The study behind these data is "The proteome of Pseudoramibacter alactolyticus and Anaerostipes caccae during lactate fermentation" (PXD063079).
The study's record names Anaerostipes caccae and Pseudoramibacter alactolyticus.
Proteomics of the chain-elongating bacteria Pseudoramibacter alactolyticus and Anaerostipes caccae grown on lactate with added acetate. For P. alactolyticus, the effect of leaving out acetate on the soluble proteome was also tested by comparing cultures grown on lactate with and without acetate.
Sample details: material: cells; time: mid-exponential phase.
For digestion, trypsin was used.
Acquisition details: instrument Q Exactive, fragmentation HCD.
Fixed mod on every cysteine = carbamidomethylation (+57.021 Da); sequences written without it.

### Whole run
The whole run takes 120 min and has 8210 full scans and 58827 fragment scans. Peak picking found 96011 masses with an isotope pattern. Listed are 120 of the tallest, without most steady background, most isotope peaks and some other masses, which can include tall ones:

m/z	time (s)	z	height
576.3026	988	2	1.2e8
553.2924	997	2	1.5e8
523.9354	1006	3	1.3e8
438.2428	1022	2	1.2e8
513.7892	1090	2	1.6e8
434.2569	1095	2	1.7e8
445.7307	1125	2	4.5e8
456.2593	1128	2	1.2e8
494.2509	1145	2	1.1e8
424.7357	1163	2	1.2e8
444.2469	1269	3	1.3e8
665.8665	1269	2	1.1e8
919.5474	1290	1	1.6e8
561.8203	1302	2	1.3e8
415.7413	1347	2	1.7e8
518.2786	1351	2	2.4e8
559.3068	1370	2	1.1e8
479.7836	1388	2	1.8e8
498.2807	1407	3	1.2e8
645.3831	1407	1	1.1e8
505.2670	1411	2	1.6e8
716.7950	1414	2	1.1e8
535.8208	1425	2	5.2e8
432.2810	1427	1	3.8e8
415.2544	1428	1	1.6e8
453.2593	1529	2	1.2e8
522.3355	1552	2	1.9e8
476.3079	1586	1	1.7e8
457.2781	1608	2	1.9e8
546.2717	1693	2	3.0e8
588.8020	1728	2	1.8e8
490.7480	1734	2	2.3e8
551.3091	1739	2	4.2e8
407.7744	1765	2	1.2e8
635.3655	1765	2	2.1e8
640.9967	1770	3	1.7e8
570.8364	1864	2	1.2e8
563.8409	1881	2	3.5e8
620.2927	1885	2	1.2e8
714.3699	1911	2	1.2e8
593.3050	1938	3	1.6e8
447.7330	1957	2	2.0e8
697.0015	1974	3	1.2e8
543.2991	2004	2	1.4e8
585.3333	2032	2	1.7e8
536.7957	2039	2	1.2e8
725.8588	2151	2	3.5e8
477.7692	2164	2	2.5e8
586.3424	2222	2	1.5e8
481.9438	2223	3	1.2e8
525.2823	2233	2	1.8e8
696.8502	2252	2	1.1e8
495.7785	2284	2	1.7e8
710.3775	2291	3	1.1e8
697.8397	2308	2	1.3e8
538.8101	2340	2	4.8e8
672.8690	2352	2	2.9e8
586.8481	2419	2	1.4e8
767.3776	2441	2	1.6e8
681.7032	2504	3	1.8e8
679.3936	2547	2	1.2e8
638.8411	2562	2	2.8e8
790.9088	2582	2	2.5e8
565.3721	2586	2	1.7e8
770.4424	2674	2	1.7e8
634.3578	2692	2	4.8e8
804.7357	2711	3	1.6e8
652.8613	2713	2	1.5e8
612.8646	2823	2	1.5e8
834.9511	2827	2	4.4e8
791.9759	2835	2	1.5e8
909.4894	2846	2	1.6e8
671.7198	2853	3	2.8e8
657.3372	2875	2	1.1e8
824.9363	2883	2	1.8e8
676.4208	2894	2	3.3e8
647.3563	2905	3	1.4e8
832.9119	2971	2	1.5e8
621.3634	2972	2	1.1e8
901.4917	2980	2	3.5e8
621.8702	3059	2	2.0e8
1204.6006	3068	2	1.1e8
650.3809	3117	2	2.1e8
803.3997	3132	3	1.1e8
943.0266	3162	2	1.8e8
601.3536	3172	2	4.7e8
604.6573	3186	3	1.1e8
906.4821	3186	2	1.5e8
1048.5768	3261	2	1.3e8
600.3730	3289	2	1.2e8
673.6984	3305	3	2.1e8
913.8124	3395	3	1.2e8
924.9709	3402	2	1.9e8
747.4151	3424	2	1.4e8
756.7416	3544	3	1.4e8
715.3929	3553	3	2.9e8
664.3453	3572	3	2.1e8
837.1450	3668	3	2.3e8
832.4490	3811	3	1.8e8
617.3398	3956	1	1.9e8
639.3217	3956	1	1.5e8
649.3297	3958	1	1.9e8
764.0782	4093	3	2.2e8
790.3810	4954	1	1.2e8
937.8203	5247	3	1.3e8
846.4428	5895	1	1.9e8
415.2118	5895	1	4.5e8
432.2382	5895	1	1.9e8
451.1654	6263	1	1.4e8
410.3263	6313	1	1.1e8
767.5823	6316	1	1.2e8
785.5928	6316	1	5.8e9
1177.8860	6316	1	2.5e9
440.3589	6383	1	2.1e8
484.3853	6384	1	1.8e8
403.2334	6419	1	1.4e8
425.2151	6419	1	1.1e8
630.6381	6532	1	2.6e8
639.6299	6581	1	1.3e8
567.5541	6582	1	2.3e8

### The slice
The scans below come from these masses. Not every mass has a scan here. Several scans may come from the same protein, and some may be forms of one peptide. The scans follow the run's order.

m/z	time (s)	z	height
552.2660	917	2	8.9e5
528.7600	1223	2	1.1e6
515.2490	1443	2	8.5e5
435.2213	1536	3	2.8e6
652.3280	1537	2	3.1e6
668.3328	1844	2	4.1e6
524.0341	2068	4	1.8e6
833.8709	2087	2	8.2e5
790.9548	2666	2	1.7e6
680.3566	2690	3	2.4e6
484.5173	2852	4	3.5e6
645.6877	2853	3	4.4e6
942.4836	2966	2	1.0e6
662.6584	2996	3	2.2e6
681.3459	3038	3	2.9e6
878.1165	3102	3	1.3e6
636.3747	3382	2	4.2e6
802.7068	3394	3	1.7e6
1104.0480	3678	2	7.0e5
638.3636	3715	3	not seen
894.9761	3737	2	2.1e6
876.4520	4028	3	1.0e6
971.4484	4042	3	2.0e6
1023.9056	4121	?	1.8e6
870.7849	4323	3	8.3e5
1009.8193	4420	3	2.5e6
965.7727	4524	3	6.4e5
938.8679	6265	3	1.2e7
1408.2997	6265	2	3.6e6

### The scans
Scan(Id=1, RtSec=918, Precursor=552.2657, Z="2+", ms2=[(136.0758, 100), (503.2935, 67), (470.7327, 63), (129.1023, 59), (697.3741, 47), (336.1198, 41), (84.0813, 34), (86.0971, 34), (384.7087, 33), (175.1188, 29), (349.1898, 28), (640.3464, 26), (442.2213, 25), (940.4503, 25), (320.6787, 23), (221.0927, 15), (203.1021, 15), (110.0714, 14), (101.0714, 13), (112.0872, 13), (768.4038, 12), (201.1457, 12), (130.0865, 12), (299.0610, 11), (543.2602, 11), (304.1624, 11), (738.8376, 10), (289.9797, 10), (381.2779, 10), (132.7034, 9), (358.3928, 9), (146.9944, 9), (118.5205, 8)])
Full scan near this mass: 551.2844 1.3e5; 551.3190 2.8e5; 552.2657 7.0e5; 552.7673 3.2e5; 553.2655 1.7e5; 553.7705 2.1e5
Top hit: YGDAGHGGITR
Match confidence: secure
From: Amidase, hydantoinase/carbamoylase family (ANACAC_02958, B0MHJ6, Anaerostipes caccae)
Assignments:
- 175.1188: y1
- 503.2935: y5
- 640.3464: y6
- 320.6787: y6 2+
- 697.3741: y7
- 349.1898: y7 2+
- 768.4038: y8
- 384.7087: y8 2+
- 442.2213: y9 2+
- 940.4503: y10
- 470.7327: y10 2+
- 221.0927: b2
- 336.1198: b3
- 543.2602: precursor-H2O 2+
- 86.0971: imm. L/I
- 110.0714: imm. H
- 112.0872: imm. R-NH3
- 136.0758: imm. Y

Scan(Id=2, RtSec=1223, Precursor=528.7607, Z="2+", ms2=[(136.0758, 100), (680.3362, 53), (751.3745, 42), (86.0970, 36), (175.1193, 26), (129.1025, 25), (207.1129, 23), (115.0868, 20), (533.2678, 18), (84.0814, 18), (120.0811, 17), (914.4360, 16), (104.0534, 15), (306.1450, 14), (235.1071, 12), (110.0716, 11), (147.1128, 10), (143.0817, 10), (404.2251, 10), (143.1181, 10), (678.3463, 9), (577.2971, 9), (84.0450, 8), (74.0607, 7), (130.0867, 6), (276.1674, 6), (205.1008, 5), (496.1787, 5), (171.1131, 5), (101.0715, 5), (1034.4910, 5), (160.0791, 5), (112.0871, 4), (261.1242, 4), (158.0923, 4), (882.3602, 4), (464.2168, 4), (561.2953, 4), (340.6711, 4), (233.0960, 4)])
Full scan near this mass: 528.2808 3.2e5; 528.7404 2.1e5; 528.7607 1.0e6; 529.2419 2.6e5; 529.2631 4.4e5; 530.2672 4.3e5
Top hit: AAYAFEQTR
Match confidence: secure
From: Glutamyl-tRNA(Gln) amidotransferase subunit A (gatA, B0MG89, Anaerostipes caccae)
Assignments:
- 175.1193: y1
- 276.1674: y2
- 404.2251: y3
- 533.2678: y4
- 680.3362: y5
- 340.6711: y5 2+
- 751.3745: y6
- 914.4360: y7
- 143.0817: b2
- 306.1450: b3
- 158.0923: y1-NH3
- 115.0868: a2
- 207.1129: AY-CO internal
- 235.1071: AY internal
- 74.0607: imm. T
- 84.0450: imm. E-H2O
- 101.0715: imm. Q
- 112.0871: imm. R-NH3
- 120.0811: imm. F
- 136.0758: imm. Y

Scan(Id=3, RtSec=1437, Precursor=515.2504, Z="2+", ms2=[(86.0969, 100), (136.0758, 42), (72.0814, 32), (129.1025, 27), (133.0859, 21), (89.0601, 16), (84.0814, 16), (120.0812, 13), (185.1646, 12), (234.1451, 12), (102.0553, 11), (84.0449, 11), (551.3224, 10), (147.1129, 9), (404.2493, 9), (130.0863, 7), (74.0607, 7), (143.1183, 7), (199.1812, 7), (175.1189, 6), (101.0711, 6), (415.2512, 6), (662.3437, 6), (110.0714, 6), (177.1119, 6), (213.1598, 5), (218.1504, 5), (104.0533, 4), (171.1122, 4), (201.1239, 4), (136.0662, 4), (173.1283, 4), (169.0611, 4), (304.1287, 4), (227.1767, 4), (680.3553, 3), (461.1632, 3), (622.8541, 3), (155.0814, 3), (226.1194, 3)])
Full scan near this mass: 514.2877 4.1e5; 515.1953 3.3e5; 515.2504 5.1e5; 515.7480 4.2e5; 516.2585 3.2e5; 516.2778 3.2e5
Top hit: EGYEFAVSK
Match confidence: secure
From: Large ribosomal subunit assembly factor BipA (typA, B0M938, Anaerostipes caccae)
Assignments:
- 147.1129: y1
- 234.1451: y2
- 404.2493: y4
- 551.3224: y5
- 680.3553: y6
- 129.1025: y1-H2O
- 130.0863: y1-NH3
- 662.3437: y6-H2O
- 169.0611: b2-H2O
- 461.1632: b4-H2O
- 102.0553: a1
- 72.0814: imm. V
- 84.0449: imm. E-H2O
- 84.0814: imm. K-NH3
- 120.0812: imm. F
- 136.0758: imm. Y

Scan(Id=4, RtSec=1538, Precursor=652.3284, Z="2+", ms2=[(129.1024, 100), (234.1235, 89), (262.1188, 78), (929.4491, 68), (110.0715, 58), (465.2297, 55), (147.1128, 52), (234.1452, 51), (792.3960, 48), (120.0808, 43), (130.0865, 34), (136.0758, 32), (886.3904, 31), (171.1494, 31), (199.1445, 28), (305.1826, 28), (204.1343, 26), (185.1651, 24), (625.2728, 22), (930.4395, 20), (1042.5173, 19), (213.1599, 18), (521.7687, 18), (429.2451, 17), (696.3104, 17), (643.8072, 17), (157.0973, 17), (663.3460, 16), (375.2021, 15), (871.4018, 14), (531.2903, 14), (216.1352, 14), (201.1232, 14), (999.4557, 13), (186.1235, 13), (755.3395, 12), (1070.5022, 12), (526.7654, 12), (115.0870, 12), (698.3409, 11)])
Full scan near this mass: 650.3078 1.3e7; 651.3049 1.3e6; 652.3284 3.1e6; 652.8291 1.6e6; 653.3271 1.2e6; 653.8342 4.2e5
Top hit: NFIHENMLASK
Match confidence: secure
From: Amidase, hydantoinase/carbamoylase family (ANACAC_02958, B0MHJ6, Anaerostipes caccae)
Assignments:
- 147.1128: y1
- 234.1452: y2
- 305.1826: y3
- 663.3460: y6
- 792.3960: y7
- 929.4491: y8
- 465.2297: y8 2+
- 1042.5173: y9
- 521.7687: y9 2+
- 262.1188: b2
- 375.2021: b3
- 755.3395: b6
- 886.3904: b7
- 999.4557: b8
- 1070.5022: b9
- 129.1024: y1-H2O
- 130.0865: y1-NH3
- 216.1352: y2-H2O
- 531.2903: y5-H2O
- 234.1235: a2
- 643.8072: precursor-NH3 2+
- 110.0715: imm. H
- 120.0808: imm. F

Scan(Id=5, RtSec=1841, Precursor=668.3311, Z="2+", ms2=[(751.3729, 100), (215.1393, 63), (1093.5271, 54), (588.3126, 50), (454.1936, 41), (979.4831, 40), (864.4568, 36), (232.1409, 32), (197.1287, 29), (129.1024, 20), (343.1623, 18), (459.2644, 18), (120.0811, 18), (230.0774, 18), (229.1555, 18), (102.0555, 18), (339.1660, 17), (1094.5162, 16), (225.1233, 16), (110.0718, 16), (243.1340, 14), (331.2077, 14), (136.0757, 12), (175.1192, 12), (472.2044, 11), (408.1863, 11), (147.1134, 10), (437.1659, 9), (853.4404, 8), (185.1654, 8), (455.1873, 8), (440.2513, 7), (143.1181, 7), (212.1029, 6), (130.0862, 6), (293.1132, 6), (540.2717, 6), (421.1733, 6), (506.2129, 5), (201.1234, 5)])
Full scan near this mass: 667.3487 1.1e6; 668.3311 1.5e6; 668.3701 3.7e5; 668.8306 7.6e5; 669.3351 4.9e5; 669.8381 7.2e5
Top hit: ELNDLYEQVGR
Match confidence: secure
From: Uncharacterized protein (ANACAC_00928, B0MBY5, Anaerostipes caccae)
Assignments:
- 175.1192: y1
- 232.1409: y2
- 331.2077: y3
- 459.2644: y4
- 588.3126: y5
- 751.3729: y6
- 864.4568: y7
- 979.4831: y8
- 1093.5271: y9
- 243.1340: b2
- 472.2044: b4
- 225.1233: b2-H2O
- 339.1660: b3-H2O
- 454.1936: b4-H2O
- 102.0555: a1
- 215.1393: a2
- 230.0774: ND internal
- 293.1132: YE internal
- 343.1623: LND internal
- 421.1733: YEQ internal
- 136.0757: imm. Y

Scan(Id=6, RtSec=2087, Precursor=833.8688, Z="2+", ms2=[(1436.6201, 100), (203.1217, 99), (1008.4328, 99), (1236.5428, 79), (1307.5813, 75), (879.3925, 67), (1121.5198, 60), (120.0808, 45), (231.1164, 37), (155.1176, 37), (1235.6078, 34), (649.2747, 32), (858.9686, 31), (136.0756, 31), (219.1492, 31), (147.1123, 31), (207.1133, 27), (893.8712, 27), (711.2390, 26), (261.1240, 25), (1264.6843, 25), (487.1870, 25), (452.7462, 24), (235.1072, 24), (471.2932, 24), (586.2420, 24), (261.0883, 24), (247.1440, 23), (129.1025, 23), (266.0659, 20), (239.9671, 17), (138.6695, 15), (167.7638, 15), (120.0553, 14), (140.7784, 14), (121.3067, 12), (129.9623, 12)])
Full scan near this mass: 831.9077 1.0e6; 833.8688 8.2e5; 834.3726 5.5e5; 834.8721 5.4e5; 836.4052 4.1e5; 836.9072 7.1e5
Top hit: VMEADLEMVREEES
Match confidence: secure
From: Uncharacterized protein (ANACAC_00928, B0MBY5, Anaerostipes caccae)
Assignments:
- 649.2747: y5
- 879.3925: y7
- 1008.4328: y8
- 1121.5198: y9
- 1236.5428: y10
- 1307.5813: y11
- 1436.6201: y12
- 231.1164: b2
- 203.1217: a2
- 261.0883: ME internal

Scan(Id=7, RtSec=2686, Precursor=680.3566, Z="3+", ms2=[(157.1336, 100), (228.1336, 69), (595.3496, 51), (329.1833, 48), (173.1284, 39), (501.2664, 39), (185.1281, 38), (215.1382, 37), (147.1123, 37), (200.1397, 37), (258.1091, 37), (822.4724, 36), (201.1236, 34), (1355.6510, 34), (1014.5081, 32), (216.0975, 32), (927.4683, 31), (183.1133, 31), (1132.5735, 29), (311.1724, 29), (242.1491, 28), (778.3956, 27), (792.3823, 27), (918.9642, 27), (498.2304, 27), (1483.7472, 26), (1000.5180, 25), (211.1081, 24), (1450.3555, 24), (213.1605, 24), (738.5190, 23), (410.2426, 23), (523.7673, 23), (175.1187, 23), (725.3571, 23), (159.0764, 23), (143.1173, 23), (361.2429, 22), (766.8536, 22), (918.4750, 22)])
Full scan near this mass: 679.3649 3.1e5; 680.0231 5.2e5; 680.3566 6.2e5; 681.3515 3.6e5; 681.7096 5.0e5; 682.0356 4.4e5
Top hit: AIGAEIKTDDMANIYATLK picked at isotope +1
Match confidence: secure
From: Amidase, hydantoinase/carbamoylase family (ANACAC_02958, B0MHJ6, Anaerostipes caccae)
Assignments:
- 147.1123: y1
- 361.2429: y3
- 595.3496: y5
- 822.4724: y7
- 1355.6510: y12
- 1483.7472: y13
- 927.4683: y17 2+
- 185.1281: b2
- 242.1491: b3
- 1014.5081: b10
- 918.9642: y17-NH3 2+
- 157.1336: a2
- 258.1091: GAE internal

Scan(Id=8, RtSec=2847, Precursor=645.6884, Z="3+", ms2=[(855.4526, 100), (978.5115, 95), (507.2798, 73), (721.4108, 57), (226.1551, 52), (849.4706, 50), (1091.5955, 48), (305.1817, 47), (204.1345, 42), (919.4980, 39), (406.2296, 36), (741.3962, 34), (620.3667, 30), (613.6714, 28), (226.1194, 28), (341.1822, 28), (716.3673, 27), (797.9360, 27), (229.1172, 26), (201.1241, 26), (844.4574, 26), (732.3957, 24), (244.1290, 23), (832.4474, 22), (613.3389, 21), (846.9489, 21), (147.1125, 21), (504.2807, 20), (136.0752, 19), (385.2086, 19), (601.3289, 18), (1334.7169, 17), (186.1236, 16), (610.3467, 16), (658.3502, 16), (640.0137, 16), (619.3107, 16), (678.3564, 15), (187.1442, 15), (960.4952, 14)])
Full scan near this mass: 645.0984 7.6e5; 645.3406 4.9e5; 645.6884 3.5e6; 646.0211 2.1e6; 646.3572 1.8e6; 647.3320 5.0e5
Top hit: PKDLFDKIEQTITTTGK
Match confidence: secure
From: Uncharacterized protein (ANACAC_00928, B0MBY5, Anaerostipes caccae)
Assignments:
- 147.1125: y1
- 204.1345: y2
- 305.1817: y3
- 406.2296: y4
- 507.2798: y5
- 620.3667: y6
- 721.4108: y7
- 849.4706: y8
- 978.5115: y9
- 1091.5955: y10
- 610.3467: y11 2+
- 1334.7169: y12
- 741.3962: y13 2+
- 797.9360: y14 2+
- 855.4526: y15 2+
- 919.4980: y16 2+
- 613.3389: y16 3+
- 226.1551: b2
- 341.1822: b3
- 601.3289: b5
- 716.3673: b6
- 844.4574: b7
- 658.3502: b11 2+
- 186.1236: y2-H2O
- 832.4474: y8-NH3
- 960.4952: y9-H2O
- 732.3957: y13-H2O 2+
- 640.0137: precursor-NH3 3+
- 201.1241: DL-CO internal
- 229.1172: DL internal
- 244.1290: KD internal
- 504.2807: KDLF internal
- 613.6714: y16 3+ M+1

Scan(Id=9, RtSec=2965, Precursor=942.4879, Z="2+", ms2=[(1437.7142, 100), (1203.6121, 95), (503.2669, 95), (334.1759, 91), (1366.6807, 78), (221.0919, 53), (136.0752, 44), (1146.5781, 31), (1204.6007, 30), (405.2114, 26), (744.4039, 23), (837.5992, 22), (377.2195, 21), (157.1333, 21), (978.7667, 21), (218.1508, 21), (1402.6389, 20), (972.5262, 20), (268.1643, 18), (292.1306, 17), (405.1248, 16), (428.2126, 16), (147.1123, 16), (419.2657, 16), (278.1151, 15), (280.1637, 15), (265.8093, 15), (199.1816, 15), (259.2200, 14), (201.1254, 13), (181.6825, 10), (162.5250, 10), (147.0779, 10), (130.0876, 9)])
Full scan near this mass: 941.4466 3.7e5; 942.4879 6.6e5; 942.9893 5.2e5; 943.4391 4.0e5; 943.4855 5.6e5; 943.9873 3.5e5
Top hit: YGLIAYGSSLDQIGPMAK
Match confidence: secure
From: Glutamyl-tRNA(Gln) amidotransferase subunit A (gatA, B0MG89, Anaerostipes caccae)
Assignments:
- 147.1123: y1
- 218.1508: y2
- 503.2669: y5
- 744.4039: y7
- 972.5262: y9
- 1146.5781: y11
- 1203.6121: y12
- 1366.6807: y13
- 1437.7142: y14
- 221.0919: b2
- 334.1759: b3
- 130.0876: y1-NH3
- 201.1254: y2-NH3
- 268.1643: IGP internal
- 292.1306: AYG internal
- 136.0752: imm. Y

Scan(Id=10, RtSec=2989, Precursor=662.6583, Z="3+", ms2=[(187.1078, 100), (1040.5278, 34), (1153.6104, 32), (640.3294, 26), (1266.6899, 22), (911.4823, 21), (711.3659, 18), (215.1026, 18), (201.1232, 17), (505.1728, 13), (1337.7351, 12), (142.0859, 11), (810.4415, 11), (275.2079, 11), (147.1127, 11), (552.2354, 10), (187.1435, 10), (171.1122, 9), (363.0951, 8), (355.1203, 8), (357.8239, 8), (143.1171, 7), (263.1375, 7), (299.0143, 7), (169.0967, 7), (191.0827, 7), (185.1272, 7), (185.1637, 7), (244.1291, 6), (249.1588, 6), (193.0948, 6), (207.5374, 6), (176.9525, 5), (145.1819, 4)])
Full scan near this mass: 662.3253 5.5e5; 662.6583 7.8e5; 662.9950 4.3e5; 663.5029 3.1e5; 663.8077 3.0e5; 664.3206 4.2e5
Top hit: DVSDCAALLETVASYDKK picked at isotope +1
Match confidence: secure
From: Glutamyl-tRNA(Gln) amidotransferase subunit A (gatA, B0MG89, Anaerostipes caccae)
Assignments:
- 147.1127: y1
- 275.2079: y2
- 640.3294: y5
- 711.3659: y6
- 810.4415: y7
- 911.4823: y8
- 1040.5278: y9
- 1153.6104: y10
- 1266.6899: y11
- 1337.7351: y12
- 215.1026: b2
- 187.1078: a2
- 143.1171: VA-CO internal
- 171.1122: VA internal
- 185.1272: AL internal
- 201.1232: TV internal
- 244.1291: DK internal
- 363.0951: SDC internal

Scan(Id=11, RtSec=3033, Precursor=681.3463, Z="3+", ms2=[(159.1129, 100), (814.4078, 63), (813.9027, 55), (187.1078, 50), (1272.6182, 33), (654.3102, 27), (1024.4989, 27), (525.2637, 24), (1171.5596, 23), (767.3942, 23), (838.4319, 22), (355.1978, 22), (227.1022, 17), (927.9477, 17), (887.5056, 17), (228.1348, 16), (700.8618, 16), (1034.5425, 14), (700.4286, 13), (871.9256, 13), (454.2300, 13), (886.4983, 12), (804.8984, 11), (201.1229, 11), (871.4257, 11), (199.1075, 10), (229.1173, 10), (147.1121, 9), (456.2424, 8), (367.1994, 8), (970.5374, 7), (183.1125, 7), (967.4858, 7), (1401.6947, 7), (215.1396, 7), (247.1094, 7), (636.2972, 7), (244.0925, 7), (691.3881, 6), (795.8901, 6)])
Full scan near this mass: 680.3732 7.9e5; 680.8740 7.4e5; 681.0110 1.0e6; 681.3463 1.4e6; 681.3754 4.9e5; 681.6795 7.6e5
Top hit: SVLDPEKTFGEALEASGYK picked at isotope +1
Match confidence: secure
From: Amidase, hydantoinase/carbamoylase family (ANACAC_02958, B0MHJ6, Anaerostipes caccae)
Assignments:
- 147.1121: y1
- 367.1994: y3
- 454.2300: y4
- 525.2637: y5
- 654.3102: y6
- 767.3942: y7
- 838.4319: y8
- 967.4858: y9
- 1024.4989: y10
- 1171.5596: y11
- 1272.6182: y12
- 700.8618: y13 2+
- 813.9027: y15 2+
- 871.4257: y16 2+
- 927.9477: y17 2+
- 187.1078: b2
- 636.2972: y6-H2O
- 804.8984: y15-H2O 2+
- 159.1129: a2
- 199.1075: PE-CO internal
- 201.1229: LD-CO internal
- 227.1022: PE internal
- 229.1173: LD internal
- 355.1978: PEK internal
- 456.2424: PEKT internal
- 814.4078: y15 2+ M+1
- 871.9256: y16 2+ M+1

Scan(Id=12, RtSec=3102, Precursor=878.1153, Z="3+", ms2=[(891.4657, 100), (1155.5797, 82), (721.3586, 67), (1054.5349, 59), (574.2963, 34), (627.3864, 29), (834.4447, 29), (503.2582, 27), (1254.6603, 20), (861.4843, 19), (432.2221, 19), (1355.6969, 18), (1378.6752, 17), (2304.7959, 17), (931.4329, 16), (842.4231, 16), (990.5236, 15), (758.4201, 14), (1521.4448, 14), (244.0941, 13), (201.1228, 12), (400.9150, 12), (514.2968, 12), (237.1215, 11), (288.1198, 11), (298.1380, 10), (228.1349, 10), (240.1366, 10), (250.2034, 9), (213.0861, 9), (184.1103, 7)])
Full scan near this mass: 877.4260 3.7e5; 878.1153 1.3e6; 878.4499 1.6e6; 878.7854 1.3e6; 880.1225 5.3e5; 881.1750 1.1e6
Top hit: KQGSLIAYETGETVTYGLFAAQER
Match confidence: secure
From: Large ribosomal subunit assembly factor BipA (typA, B0M938, Anaerostipes caccae)
Assignments:
- 432.2221: y3
- 503.2582: y4
- 574.2963: y5
- 721.3586: y6
- 834.4447: y7
- 891.4657: y8
- 1054.5349: y9
- 1155.5797: y10
- 1254.6603: y11
- 1355.6969: y12
- 514.2968: b5
- 627.3864: b6
- 861.4843: b8
- 990.5236: b9
- 1378.6752: b13
- 240.1366: b2-NH3
- 201.1228: SL internal
- 288.1198: ETG internal

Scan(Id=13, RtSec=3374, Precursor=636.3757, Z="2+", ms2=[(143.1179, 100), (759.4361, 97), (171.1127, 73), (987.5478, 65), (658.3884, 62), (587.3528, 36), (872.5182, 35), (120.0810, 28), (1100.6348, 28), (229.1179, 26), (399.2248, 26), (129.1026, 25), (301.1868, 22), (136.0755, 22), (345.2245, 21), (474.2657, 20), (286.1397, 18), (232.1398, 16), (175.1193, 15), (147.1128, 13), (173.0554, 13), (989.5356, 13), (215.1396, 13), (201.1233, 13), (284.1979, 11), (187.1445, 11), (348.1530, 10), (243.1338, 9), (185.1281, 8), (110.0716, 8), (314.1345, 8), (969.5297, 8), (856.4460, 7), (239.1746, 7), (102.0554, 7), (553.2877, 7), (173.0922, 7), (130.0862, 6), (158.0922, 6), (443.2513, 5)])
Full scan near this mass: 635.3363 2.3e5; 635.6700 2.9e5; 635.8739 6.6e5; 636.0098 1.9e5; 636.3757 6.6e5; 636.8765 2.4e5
Top hit: GILDLTALELGR picked at isotope +1
Match confidence: secure
From: Glutamyl-tRNA(Gln) amidotransferase subunit A (gatA, B0MG89, Anaerostipes caccae)
Assignments:
- 175.1193: y1
- 232.1398: y2
- 345.2245: y3
- 474.2657: y4
- 587.3528: y5
- 658.3884: y6
- 759.4361: y7
- 872.5182: y8
- 987.5478: y9
- 1100.6348: y10
- 171.1127: b2
- 284.1979: b3
- 399.2248: b4
- 158.0922: y1-NH3
- 969.5297: y9-H2O
- 143.1179: a2
- 173.0922: TA internal
- 185.1281: AL internal
- 187.1445: LT-CO internal
- 201.1233: LD-CO internal
- 215.1396: LT internal
- 229.1179: LD internal
- 243.1338: LE internal
- 443.2513: LDLT internal
- 102.0554: imm. E

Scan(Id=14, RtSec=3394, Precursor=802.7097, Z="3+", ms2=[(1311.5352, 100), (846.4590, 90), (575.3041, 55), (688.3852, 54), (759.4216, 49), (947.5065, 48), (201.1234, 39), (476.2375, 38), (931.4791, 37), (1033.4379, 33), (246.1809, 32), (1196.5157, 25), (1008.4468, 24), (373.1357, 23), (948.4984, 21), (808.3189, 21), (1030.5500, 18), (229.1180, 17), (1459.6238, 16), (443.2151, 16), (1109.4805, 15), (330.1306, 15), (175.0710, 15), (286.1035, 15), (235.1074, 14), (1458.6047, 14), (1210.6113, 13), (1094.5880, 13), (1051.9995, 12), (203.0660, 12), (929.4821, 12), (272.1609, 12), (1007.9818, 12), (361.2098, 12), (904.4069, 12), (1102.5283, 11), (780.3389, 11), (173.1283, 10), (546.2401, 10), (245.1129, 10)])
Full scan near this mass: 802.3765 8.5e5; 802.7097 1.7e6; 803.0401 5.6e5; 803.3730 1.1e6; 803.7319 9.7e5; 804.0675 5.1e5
Top hit: DSTSIERDEYDFTSALVDDVK picked at isotope +1
Match confidence: secure
From: Glutamyl-tRNA(Gln) amidotransferase subunit A (gatA, B0MG89, Anaerostipes caccae)
Assignments:
- 246.1809: y2
- 361.2098: y3
- 476.2375: y4
- 575.3041: y5
- 688.3852: y6
- 759.4216: y7
- 846.4590: y8
- 947.5065: y9
- 1094.5880: y10
- 1007.9818: y17 2+
- 203.0660: b2
- 904.4069: b8
- 1033.4379: b9
- 1196.5157: b10
- 1311.5352: b11
- 1458.6047: b12
- 780.3389: b13 2+
- 929.4821: y9-H2O
- 286.1035: b3-H2O
- 373.1357: b4-H2O
- 175.0710: a2
- 173.1283: SI-CO internal
- 201.1234: SI internal
- 272.1609: SAL internal
- 330.1306: VDD internal
- 443.2151: LVDD internal

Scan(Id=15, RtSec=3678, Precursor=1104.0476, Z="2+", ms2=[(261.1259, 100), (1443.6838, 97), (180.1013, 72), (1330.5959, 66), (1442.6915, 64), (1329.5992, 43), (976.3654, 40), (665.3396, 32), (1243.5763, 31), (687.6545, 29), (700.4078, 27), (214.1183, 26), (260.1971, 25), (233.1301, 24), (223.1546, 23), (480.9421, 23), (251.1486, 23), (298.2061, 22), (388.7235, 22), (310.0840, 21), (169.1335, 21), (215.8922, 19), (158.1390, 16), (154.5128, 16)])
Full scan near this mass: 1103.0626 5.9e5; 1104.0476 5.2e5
Top hit: IM(ox)LGSFVLSSGYYDAYYLK picked at isotope +1
Match confidence: probable
From: Glutamyl-tRNA(Gln) amidotransferase subunit A (gatA, B0MG89, Anaerostipes caccae)
Assignments:
- 260.1971: y2
- 1329.5992: y11
- 1442.6915: y12
- 261.1259: b2
- 665.3396: b6
- 700.4078: b7-CH4SO
- 233.1301: a2
- 1330.5959: y11 M+1
- 1443.6838: y12 M+1

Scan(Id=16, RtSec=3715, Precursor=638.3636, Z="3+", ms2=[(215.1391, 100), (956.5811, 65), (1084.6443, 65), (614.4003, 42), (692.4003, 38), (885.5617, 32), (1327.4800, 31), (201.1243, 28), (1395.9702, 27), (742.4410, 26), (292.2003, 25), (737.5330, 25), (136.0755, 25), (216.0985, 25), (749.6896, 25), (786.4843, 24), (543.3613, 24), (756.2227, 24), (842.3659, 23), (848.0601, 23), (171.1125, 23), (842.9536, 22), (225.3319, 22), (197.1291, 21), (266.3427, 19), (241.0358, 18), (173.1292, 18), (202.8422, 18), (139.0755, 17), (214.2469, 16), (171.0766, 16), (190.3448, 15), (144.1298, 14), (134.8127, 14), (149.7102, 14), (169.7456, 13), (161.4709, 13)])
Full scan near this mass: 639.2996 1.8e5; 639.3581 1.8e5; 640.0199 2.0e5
Top hit: EITSVEAVQAVLEQIRK
Match confidence: probable
From: Glutamyl-tRNA(Gln) amidotransferase subunit A (gatA, B0MG89, Anaerostipes caccae)
Assignments:
- 786.4843: y6
- 885.5617: y7
- 956.5811: y8
- 1084.6443: y9
- 692.4003: y12 2+
- 215.1391: a2

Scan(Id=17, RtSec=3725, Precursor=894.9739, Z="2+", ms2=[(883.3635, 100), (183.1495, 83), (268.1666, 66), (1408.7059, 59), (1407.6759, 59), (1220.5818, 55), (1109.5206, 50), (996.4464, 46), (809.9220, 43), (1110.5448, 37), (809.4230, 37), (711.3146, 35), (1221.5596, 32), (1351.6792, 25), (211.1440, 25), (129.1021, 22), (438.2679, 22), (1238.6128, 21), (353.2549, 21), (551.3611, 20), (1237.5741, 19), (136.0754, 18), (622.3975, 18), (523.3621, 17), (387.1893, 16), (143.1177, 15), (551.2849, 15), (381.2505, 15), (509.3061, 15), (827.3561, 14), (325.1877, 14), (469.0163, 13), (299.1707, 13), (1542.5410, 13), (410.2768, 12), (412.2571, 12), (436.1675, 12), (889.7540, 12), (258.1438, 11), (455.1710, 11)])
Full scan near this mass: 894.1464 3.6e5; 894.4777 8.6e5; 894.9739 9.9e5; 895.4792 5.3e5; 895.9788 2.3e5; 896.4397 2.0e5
Top hit: GLPIGLQLLGDCFQEK picked at isotope +1
Match confidence: secure
From: Glutamyl-tRNA(Gln) amidotransferase subunit A (gatA, B0MG89, Anaerostipes caccae)
Assignments:
- 551.2849: y4
- 711.3146: y5
- 883.3635: y7
- 996.4464: y8
- 1109.5206: y9
- 1237.5741: y10
- 1407.6759: y12
- 809.4230: y14 2+
- 268.1666: b3
- 381.2505: b4
- 438.2679: b5
- 551.3611: b6
- 129.1021: y1-H2O
- 258.1438: y2-H2O
- 387.1893: y3-NH3
- 1220.5818: y10-NH3
- 143.1177: a2
- 353.2549: a4
- 410.2768: a5
- 523.3621: a6
- 183.1495: LP-CO internal
- 211.1440: LP internal
- 299.1707: GLQ internal
- 412.2571: IGLQ internal
- 436.1675: CFQ internal
- 509.3061: PIGLQ internal
- 622.3975: PIGLQL internal
- 809.9220: y14 2+ M+1

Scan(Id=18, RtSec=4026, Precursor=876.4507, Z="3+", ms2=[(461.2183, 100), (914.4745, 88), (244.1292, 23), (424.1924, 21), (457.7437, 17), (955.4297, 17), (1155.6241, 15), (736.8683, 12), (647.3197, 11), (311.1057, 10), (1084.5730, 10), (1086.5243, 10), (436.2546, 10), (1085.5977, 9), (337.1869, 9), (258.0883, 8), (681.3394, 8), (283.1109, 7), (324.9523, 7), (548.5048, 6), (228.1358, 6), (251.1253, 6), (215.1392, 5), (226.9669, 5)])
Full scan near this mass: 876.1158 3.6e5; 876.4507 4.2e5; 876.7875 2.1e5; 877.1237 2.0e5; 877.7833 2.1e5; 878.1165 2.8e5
Top hit: M(ox)YLGDIYTISANLAGLPGISVPCGK picked at isotope +1
Match confidence: probable
From: Glutamyl-tRNA(Gln) amidotransferase subunit A (gatA, B0MG89, Anaerostipes caccae)
Assignments:
- 461.2183: y4
- 647.3197: y6
- 914.4745: y9
- 457.7437: y9 2+
- 1084.5730: y11
- 1155.6241: y12
- 311.1057: b2
- 424.1924: b3
- 1086.5243: b9
- 955.4297: b8-H2O
- 283.1109: a2
- 215.1392: TI internal
- 228.1358: NL internal

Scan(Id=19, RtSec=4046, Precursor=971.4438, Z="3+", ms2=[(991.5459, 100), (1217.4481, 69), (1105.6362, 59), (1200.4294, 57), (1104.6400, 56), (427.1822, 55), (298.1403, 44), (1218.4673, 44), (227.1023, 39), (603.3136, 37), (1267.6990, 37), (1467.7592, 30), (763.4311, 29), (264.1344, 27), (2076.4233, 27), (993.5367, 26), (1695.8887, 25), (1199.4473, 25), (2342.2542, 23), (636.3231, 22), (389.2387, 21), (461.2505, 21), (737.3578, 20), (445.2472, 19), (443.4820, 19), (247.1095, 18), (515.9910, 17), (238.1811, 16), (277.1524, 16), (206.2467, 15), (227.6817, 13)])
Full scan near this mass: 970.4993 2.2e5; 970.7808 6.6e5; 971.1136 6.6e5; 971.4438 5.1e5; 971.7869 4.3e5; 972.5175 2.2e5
Top hit: QYFESHM(ox)DYPEAEYIDLFNLIEK picked at isotope +2
Match confidence: favoured
Runners-up: QYFESH(ox)MDYPEAEYIDLFNLIEK picked at isotope +2 (outside chance)
The doubt is over which residue is modified.
From: Uncharacterized protein (ANACAC_00928, B0MBY5, Anaerostipes caccae)
Assignments under the best match:
- 389.2387: y3
- 763.4311: y6
- 991.5459: y8
- 1104.6400: y9
- 1267.6990: y10
- 1467.7592: y12
- 1217.4481: b9
- 1199.4473: b9-H2O
- 1200.4294: b9-NH3
- 264.1344: a2
- 227.1023: PE internal
- 277.1524: YI internal
- 298.1403: PEA internal
- 427.1822: PEAE internal
- 1105.6362: y9 M+1

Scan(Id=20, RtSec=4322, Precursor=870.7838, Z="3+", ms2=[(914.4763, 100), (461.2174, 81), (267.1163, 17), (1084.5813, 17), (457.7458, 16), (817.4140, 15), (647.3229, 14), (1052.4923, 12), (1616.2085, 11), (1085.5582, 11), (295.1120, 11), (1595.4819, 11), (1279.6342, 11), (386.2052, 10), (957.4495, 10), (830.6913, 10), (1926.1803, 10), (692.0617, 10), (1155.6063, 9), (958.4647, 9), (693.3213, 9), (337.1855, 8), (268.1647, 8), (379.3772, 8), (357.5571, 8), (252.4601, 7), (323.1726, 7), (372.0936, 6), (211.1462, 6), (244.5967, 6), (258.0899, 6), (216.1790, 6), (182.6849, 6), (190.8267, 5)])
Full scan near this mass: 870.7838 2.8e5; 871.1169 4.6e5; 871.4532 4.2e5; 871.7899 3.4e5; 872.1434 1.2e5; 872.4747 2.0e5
Top hit: MYLGDIYTISANLAGLPGISVPCGK
Match confidence: probable
From: Glutamyl-tRNA(Gln) amidotransferase subunit A (gatA, B0MG89, Anaerostipes caccae)
Assignments:
- 461.2174: y4
- 647.3229: y6
- 817.4140: y8
- 914.4763: y9
- 457.7458: y9 2+
- 1084.5813: y11
- 1155.6063: y12
- 295.1120: b2
- 693.3213: b6
- 957.4495: b8
- 1052.4923: b9-H2O
- 267.1163: a2
- 211.1462: LP internal
- 258.0899: PC internal
- 268.1647: GLP internal
- 386.2052: ISAN internal

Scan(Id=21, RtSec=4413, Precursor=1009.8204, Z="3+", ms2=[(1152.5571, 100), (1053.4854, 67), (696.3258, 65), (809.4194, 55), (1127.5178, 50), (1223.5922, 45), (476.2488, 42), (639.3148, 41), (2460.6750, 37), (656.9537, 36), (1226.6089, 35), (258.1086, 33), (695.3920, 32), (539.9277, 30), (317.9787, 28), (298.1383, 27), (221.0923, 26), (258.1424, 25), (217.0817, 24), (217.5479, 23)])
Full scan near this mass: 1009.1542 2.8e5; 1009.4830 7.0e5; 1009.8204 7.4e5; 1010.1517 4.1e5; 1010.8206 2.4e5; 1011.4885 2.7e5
Top hit: DTVYYDKELVGYVQEAVDELGYSNQK picked at isotope +2
Match confidence: probable
From: Amidase, hydantoinase/carbamoylase family (ANACAC_02958, B0MHJ6, Anaerostipes caccae)
Assignments:
- 476.2488: y4
- 639.3148: y5
- 696.3258: y6
- 809.4194: y7
- 1053.4854: y9
- 1152.5571: y10
- 1223.5922: y11
- 217.0817: b2
- 1127.5178: b9
- 1226.6089: b10
- 258.1424: y2-NH3
- 298.1383: b3-H2O
- 221.0923: GY internal
- 258.1086: QE internal

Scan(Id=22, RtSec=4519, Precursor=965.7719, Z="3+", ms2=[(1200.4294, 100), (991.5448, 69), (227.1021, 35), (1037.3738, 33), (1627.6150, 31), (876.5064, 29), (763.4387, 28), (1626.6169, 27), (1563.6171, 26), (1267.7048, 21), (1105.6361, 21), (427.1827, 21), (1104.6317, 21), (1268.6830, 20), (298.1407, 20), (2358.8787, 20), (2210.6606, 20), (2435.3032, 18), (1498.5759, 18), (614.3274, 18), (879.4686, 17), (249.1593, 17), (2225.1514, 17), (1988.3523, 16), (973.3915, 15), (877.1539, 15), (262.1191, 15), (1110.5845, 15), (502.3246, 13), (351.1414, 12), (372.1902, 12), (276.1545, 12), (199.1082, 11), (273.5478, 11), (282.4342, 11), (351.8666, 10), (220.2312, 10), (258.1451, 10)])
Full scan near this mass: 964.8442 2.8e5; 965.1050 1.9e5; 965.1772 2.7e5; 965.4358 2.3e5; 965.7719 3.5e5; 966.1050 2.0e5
Top hit: QYFESHMDYPEAEYIDLFNLIEK picked at isotope +1
Match confidence: uncertain
Runners-up: Q(deam)YFESHMDYPEAEYIDLFNLIEK (outside chance)
The 1 Da shift has two readings: isotope or deamidation.
From: Uncharacterized protein (ANACAC_00928, B0MBY5, Anaerostipes caccae)
Assignments under the best match:
- 276.1545: y2
- 502.3246: y4
- 763.4387: y6
- 876.5064: y7
- 991.5448: y8
- 1104.6317: y9
- 1267.7048: y10
- 1498.5759: b12
- 1627.6150: b13
- 258.1451: y2-H2O
- 298.1407: PEA internal
- 427.1827: PEAE internal
- 1105.6361: y9 M+1

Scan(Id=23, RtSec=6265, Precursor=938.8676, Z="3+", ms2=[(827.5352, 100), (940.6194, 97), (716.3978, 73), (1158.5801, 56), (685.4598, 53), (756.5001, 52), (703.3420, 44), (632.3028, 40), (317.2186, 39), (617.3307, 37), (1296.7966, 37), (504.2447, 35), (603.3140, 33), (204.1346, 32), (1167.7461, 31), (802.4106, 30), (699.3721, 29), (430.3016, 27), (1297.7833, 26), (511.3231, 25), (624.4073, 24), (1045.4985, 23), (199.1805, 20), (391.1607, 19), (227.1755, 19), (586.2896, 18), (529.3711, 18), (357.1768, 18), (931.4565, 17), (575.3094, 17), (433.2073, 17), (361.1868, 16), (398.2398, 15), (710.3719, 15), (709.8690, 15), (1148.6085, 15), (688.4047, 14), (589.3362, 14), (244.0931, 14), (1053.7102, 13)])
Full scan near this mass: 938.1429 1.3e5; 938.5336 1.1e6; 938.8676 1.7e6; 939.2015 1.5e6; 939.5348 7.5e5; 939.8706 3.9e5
Top hit: ILENFVPTYAAQAVENLIAAGVVIIGK picked at isotope +1
Match confidence: secure
From: Glutamyl-tRNA(Gln) amidotransferase subunit A (gatA, B0MG89, Anaerostipes caccae)
Assignments:
- 204.1346: y2
- 317.2186: y3
- 430.3016: y4
- 529.3711: y5
- 685.4598: y7
- 756.5001: y8
- 827.5352: y9
- 940.6194: y10
- 1053.7102: y11
- 1167.7461: y12
- 1296.7966: y13
- 227.1755: b2
- 617.3307: b5
- 716.3978: b6
- 1148.6085: b10
- 699.3721: b6-NH3
- 199.1805: a2
- 589.3362: a5
- 688.4047: a6
- 244.0931: EN internal
- 357.1768: LEN internal
- 361.1868: NFV internal
- 391.1607: ENF internal
- 433.2073: PTYA internal
- 504.2447: LENF internal
- 632.3028: PTYAAQ internal

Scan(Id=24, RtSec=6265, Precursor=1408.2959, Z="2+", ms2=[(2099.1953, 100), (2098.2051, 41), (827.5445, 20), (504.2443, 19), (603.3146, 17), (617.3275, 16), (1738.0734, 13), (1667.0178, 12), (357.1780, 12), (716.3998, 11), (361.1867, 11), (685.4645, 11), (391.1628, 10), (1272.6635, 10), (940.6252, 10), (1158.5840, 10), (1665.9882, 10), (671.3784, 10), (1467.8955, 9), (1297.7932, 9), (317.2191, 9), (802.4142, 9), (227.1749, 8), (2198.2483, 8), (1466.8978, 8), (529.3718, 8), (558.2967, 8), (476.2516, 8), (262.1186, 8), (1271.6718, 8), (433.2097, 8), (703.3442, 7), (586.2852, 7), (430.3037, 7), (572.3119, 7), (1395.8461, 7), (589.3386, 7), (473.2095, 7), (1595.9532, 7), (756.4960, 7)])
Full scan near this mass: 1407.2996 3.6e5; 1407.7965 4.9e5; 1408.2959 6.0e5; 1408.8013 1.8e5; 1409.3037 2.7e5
Top hit: ILENFVPTYAAQAVENLIAAGVVIIGK picked at isotope +2
Match confidence: favoured
Runners-up: ILENFVPTYAAQ(deam)AVENLIAAGVVIIGK picked at isotope +1 (outside chance); ILENFVPTYAAQAVEN(deam)LIAAGVVIIGK picked at isotope +1 (outside chance)
The 1 Da shift has two readings: isotope or deamidation.
From: Glutamyl-tRNA(Gln) amidotransferase subunit A (gatA, B0MG89, Anaerostipes caccae)
Assignments under the best match:
- 317.2191: y3
- 430.3037: y4
- 529.3718: y5
- 685.4645: y7
- 756.4960: y8
- 827.5445: y9
- 940.6252: y10
- 1395.8461: y14
- 1466.8978: y15
- 1665.9882: y17
- 2098.2051: y21
- 227.1749: b2
- 617.3275: b5
- 716.3998: b6
- 589.3386: a5
- 357.1780: LEN internal
- 361.1867: NFV internal
- 391.1628: ENF internal
- 433.2097: PTYA internal
- 504.2443: LENF internal
- 1467.8955: y15 M+1
- 2099.1953: y21 M+1

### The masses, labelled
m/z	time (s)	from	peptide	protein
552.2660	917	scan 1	YGDAGHGGITR	Amidase, hydantoinase/carbamoylase family (B0MHJ6)
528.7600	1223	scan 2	AAYAFEQTR	gatA
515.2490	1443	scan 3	EGYEFAVSK	typA
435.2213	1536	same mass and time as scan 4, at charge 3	NFIHENMLASK	Amidase, hydantoinase/carbamoylase family (B0MHJ6)
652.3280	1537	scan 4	NFIHENMLASK	Amidase, hydantoinase/carbamoylase family (B0MHJ6)
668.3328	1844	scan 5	ELNDLYEQVGR	Uncharacterized protein (B0MBY5)
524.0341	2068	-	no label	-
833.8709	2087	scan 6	VMEADLEMVREEES	Uncharacterized protein (B0MBY5)
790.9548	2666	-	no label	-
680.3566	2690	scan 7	AIGAEIKTDDMANIYATLK picked at isotope +1	Amidase, hydantoinase/carbamoylase family (B0MHJ6)
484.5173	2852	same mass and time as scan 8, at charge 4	PKDLFDKIEQTITTTGK	Uncharacterized protein (B0MBY5)
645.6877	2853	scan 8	PKDLFDKIEQTITTTGK	Uncharacterized protein (B0MBY5)
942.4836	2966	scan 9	YGLIAYGSSLDQIGPMAK	gatA
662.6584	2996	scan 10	DVSDCAALLETVASYDKK picked at isotope +1	gatA
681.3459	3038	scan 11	SVLDPEKTFGEALEASGYK picked at isotope +1	Amidase, hydantoinase/carbamoylase family (B0MHJ6)
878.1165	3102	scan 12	KQGSLIAYETGETVTYGLFAAQER	typA
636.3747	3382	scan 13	GILDLTALELGR picked at isotope +1	gatA
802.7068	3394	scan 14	DSTSIERDEYDFTSALVDDVK picked at isotope +1	gatA
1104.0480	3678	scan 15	IM(ox)LGSFVLSSGYYDAYYLK picked at isotope +1	gatA
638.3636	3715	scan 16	EITSVEAVQAVLEQIRK	gatA
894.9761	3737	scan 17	GLPIGLQLLGDCFQEK picked at isotope +1	gatA
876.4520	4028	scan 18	M(ox)YLGDIYTISANLAGLPGISVPCGK picked at isotope +1	gatA
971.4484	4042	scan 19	QYFESHM(ox)DYPEAEYIDLFNLIEK picked at isotope +2 (site uncertain)	Uncharacterized protein (B0MBY5)
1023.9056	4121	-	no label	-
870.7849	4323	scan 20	MYLGDIYTISANLAGLPGISVPCGK	gatA
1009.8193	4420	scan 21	DTVYYDKELVGYVQEAVDELGYSNQK picked at isotope +2	Amidase, hydantoinase/carbamoylase family (B0MHJ6)
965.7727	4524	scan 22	QYFESHMDYPEAEYIDLFNLIEK picked at isotope +1 (uncertain)	Uncharacterized protein (B0MBY5)
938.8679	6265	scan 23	ILENFVPTYAAQAVENLIAAGVVIIGK picked at isotope +1	gatA
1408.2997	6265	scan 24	ILENFVPTYAAQAVENLIAAGVVIIGK picked at isotope +2 (uncertain)	gatA

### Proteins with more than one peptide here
- Scans 1, 4, 7, 11 and 21: 5 peptides of Amidase, hydantoinase/carbamoylase family (ANACAC_02958, B0MHJ6, Anaerostipes caccae). These scans cover residues 11-21, 41-59, 145-174 and 326-351 of its 411 residues.
- Scans 2, 9, 10, 13, 14, 15, 16, 17, 18, 20, 23 and 24: 10 peptides of Glutamyl-tRNA(Gln) amidotransferase subunit A (gatA, B0MG89, Anaerostipes caccae). These scans cover residues 2-13, 19-35, 95-121, 201-257, 359-377, 421-445, 449-464 and 469-477 of its 490 residues.
- Scans 3 and 12: 2 peptides of Large ribosomal subunit assembly factor BipA (typA, B0M938, Anaerostipes caccae). These scans cover residues 379-387 and 487-510 of its 608 residues.
- Scans 5, 6, 8, 19 and 22: 4 peptides of Uncharacterized protein (ANACAC_00928, B0MBY5, Anaerostipes caccae). These scans cover residues 2-18, 43-76 and 83-96 of its 96 residues.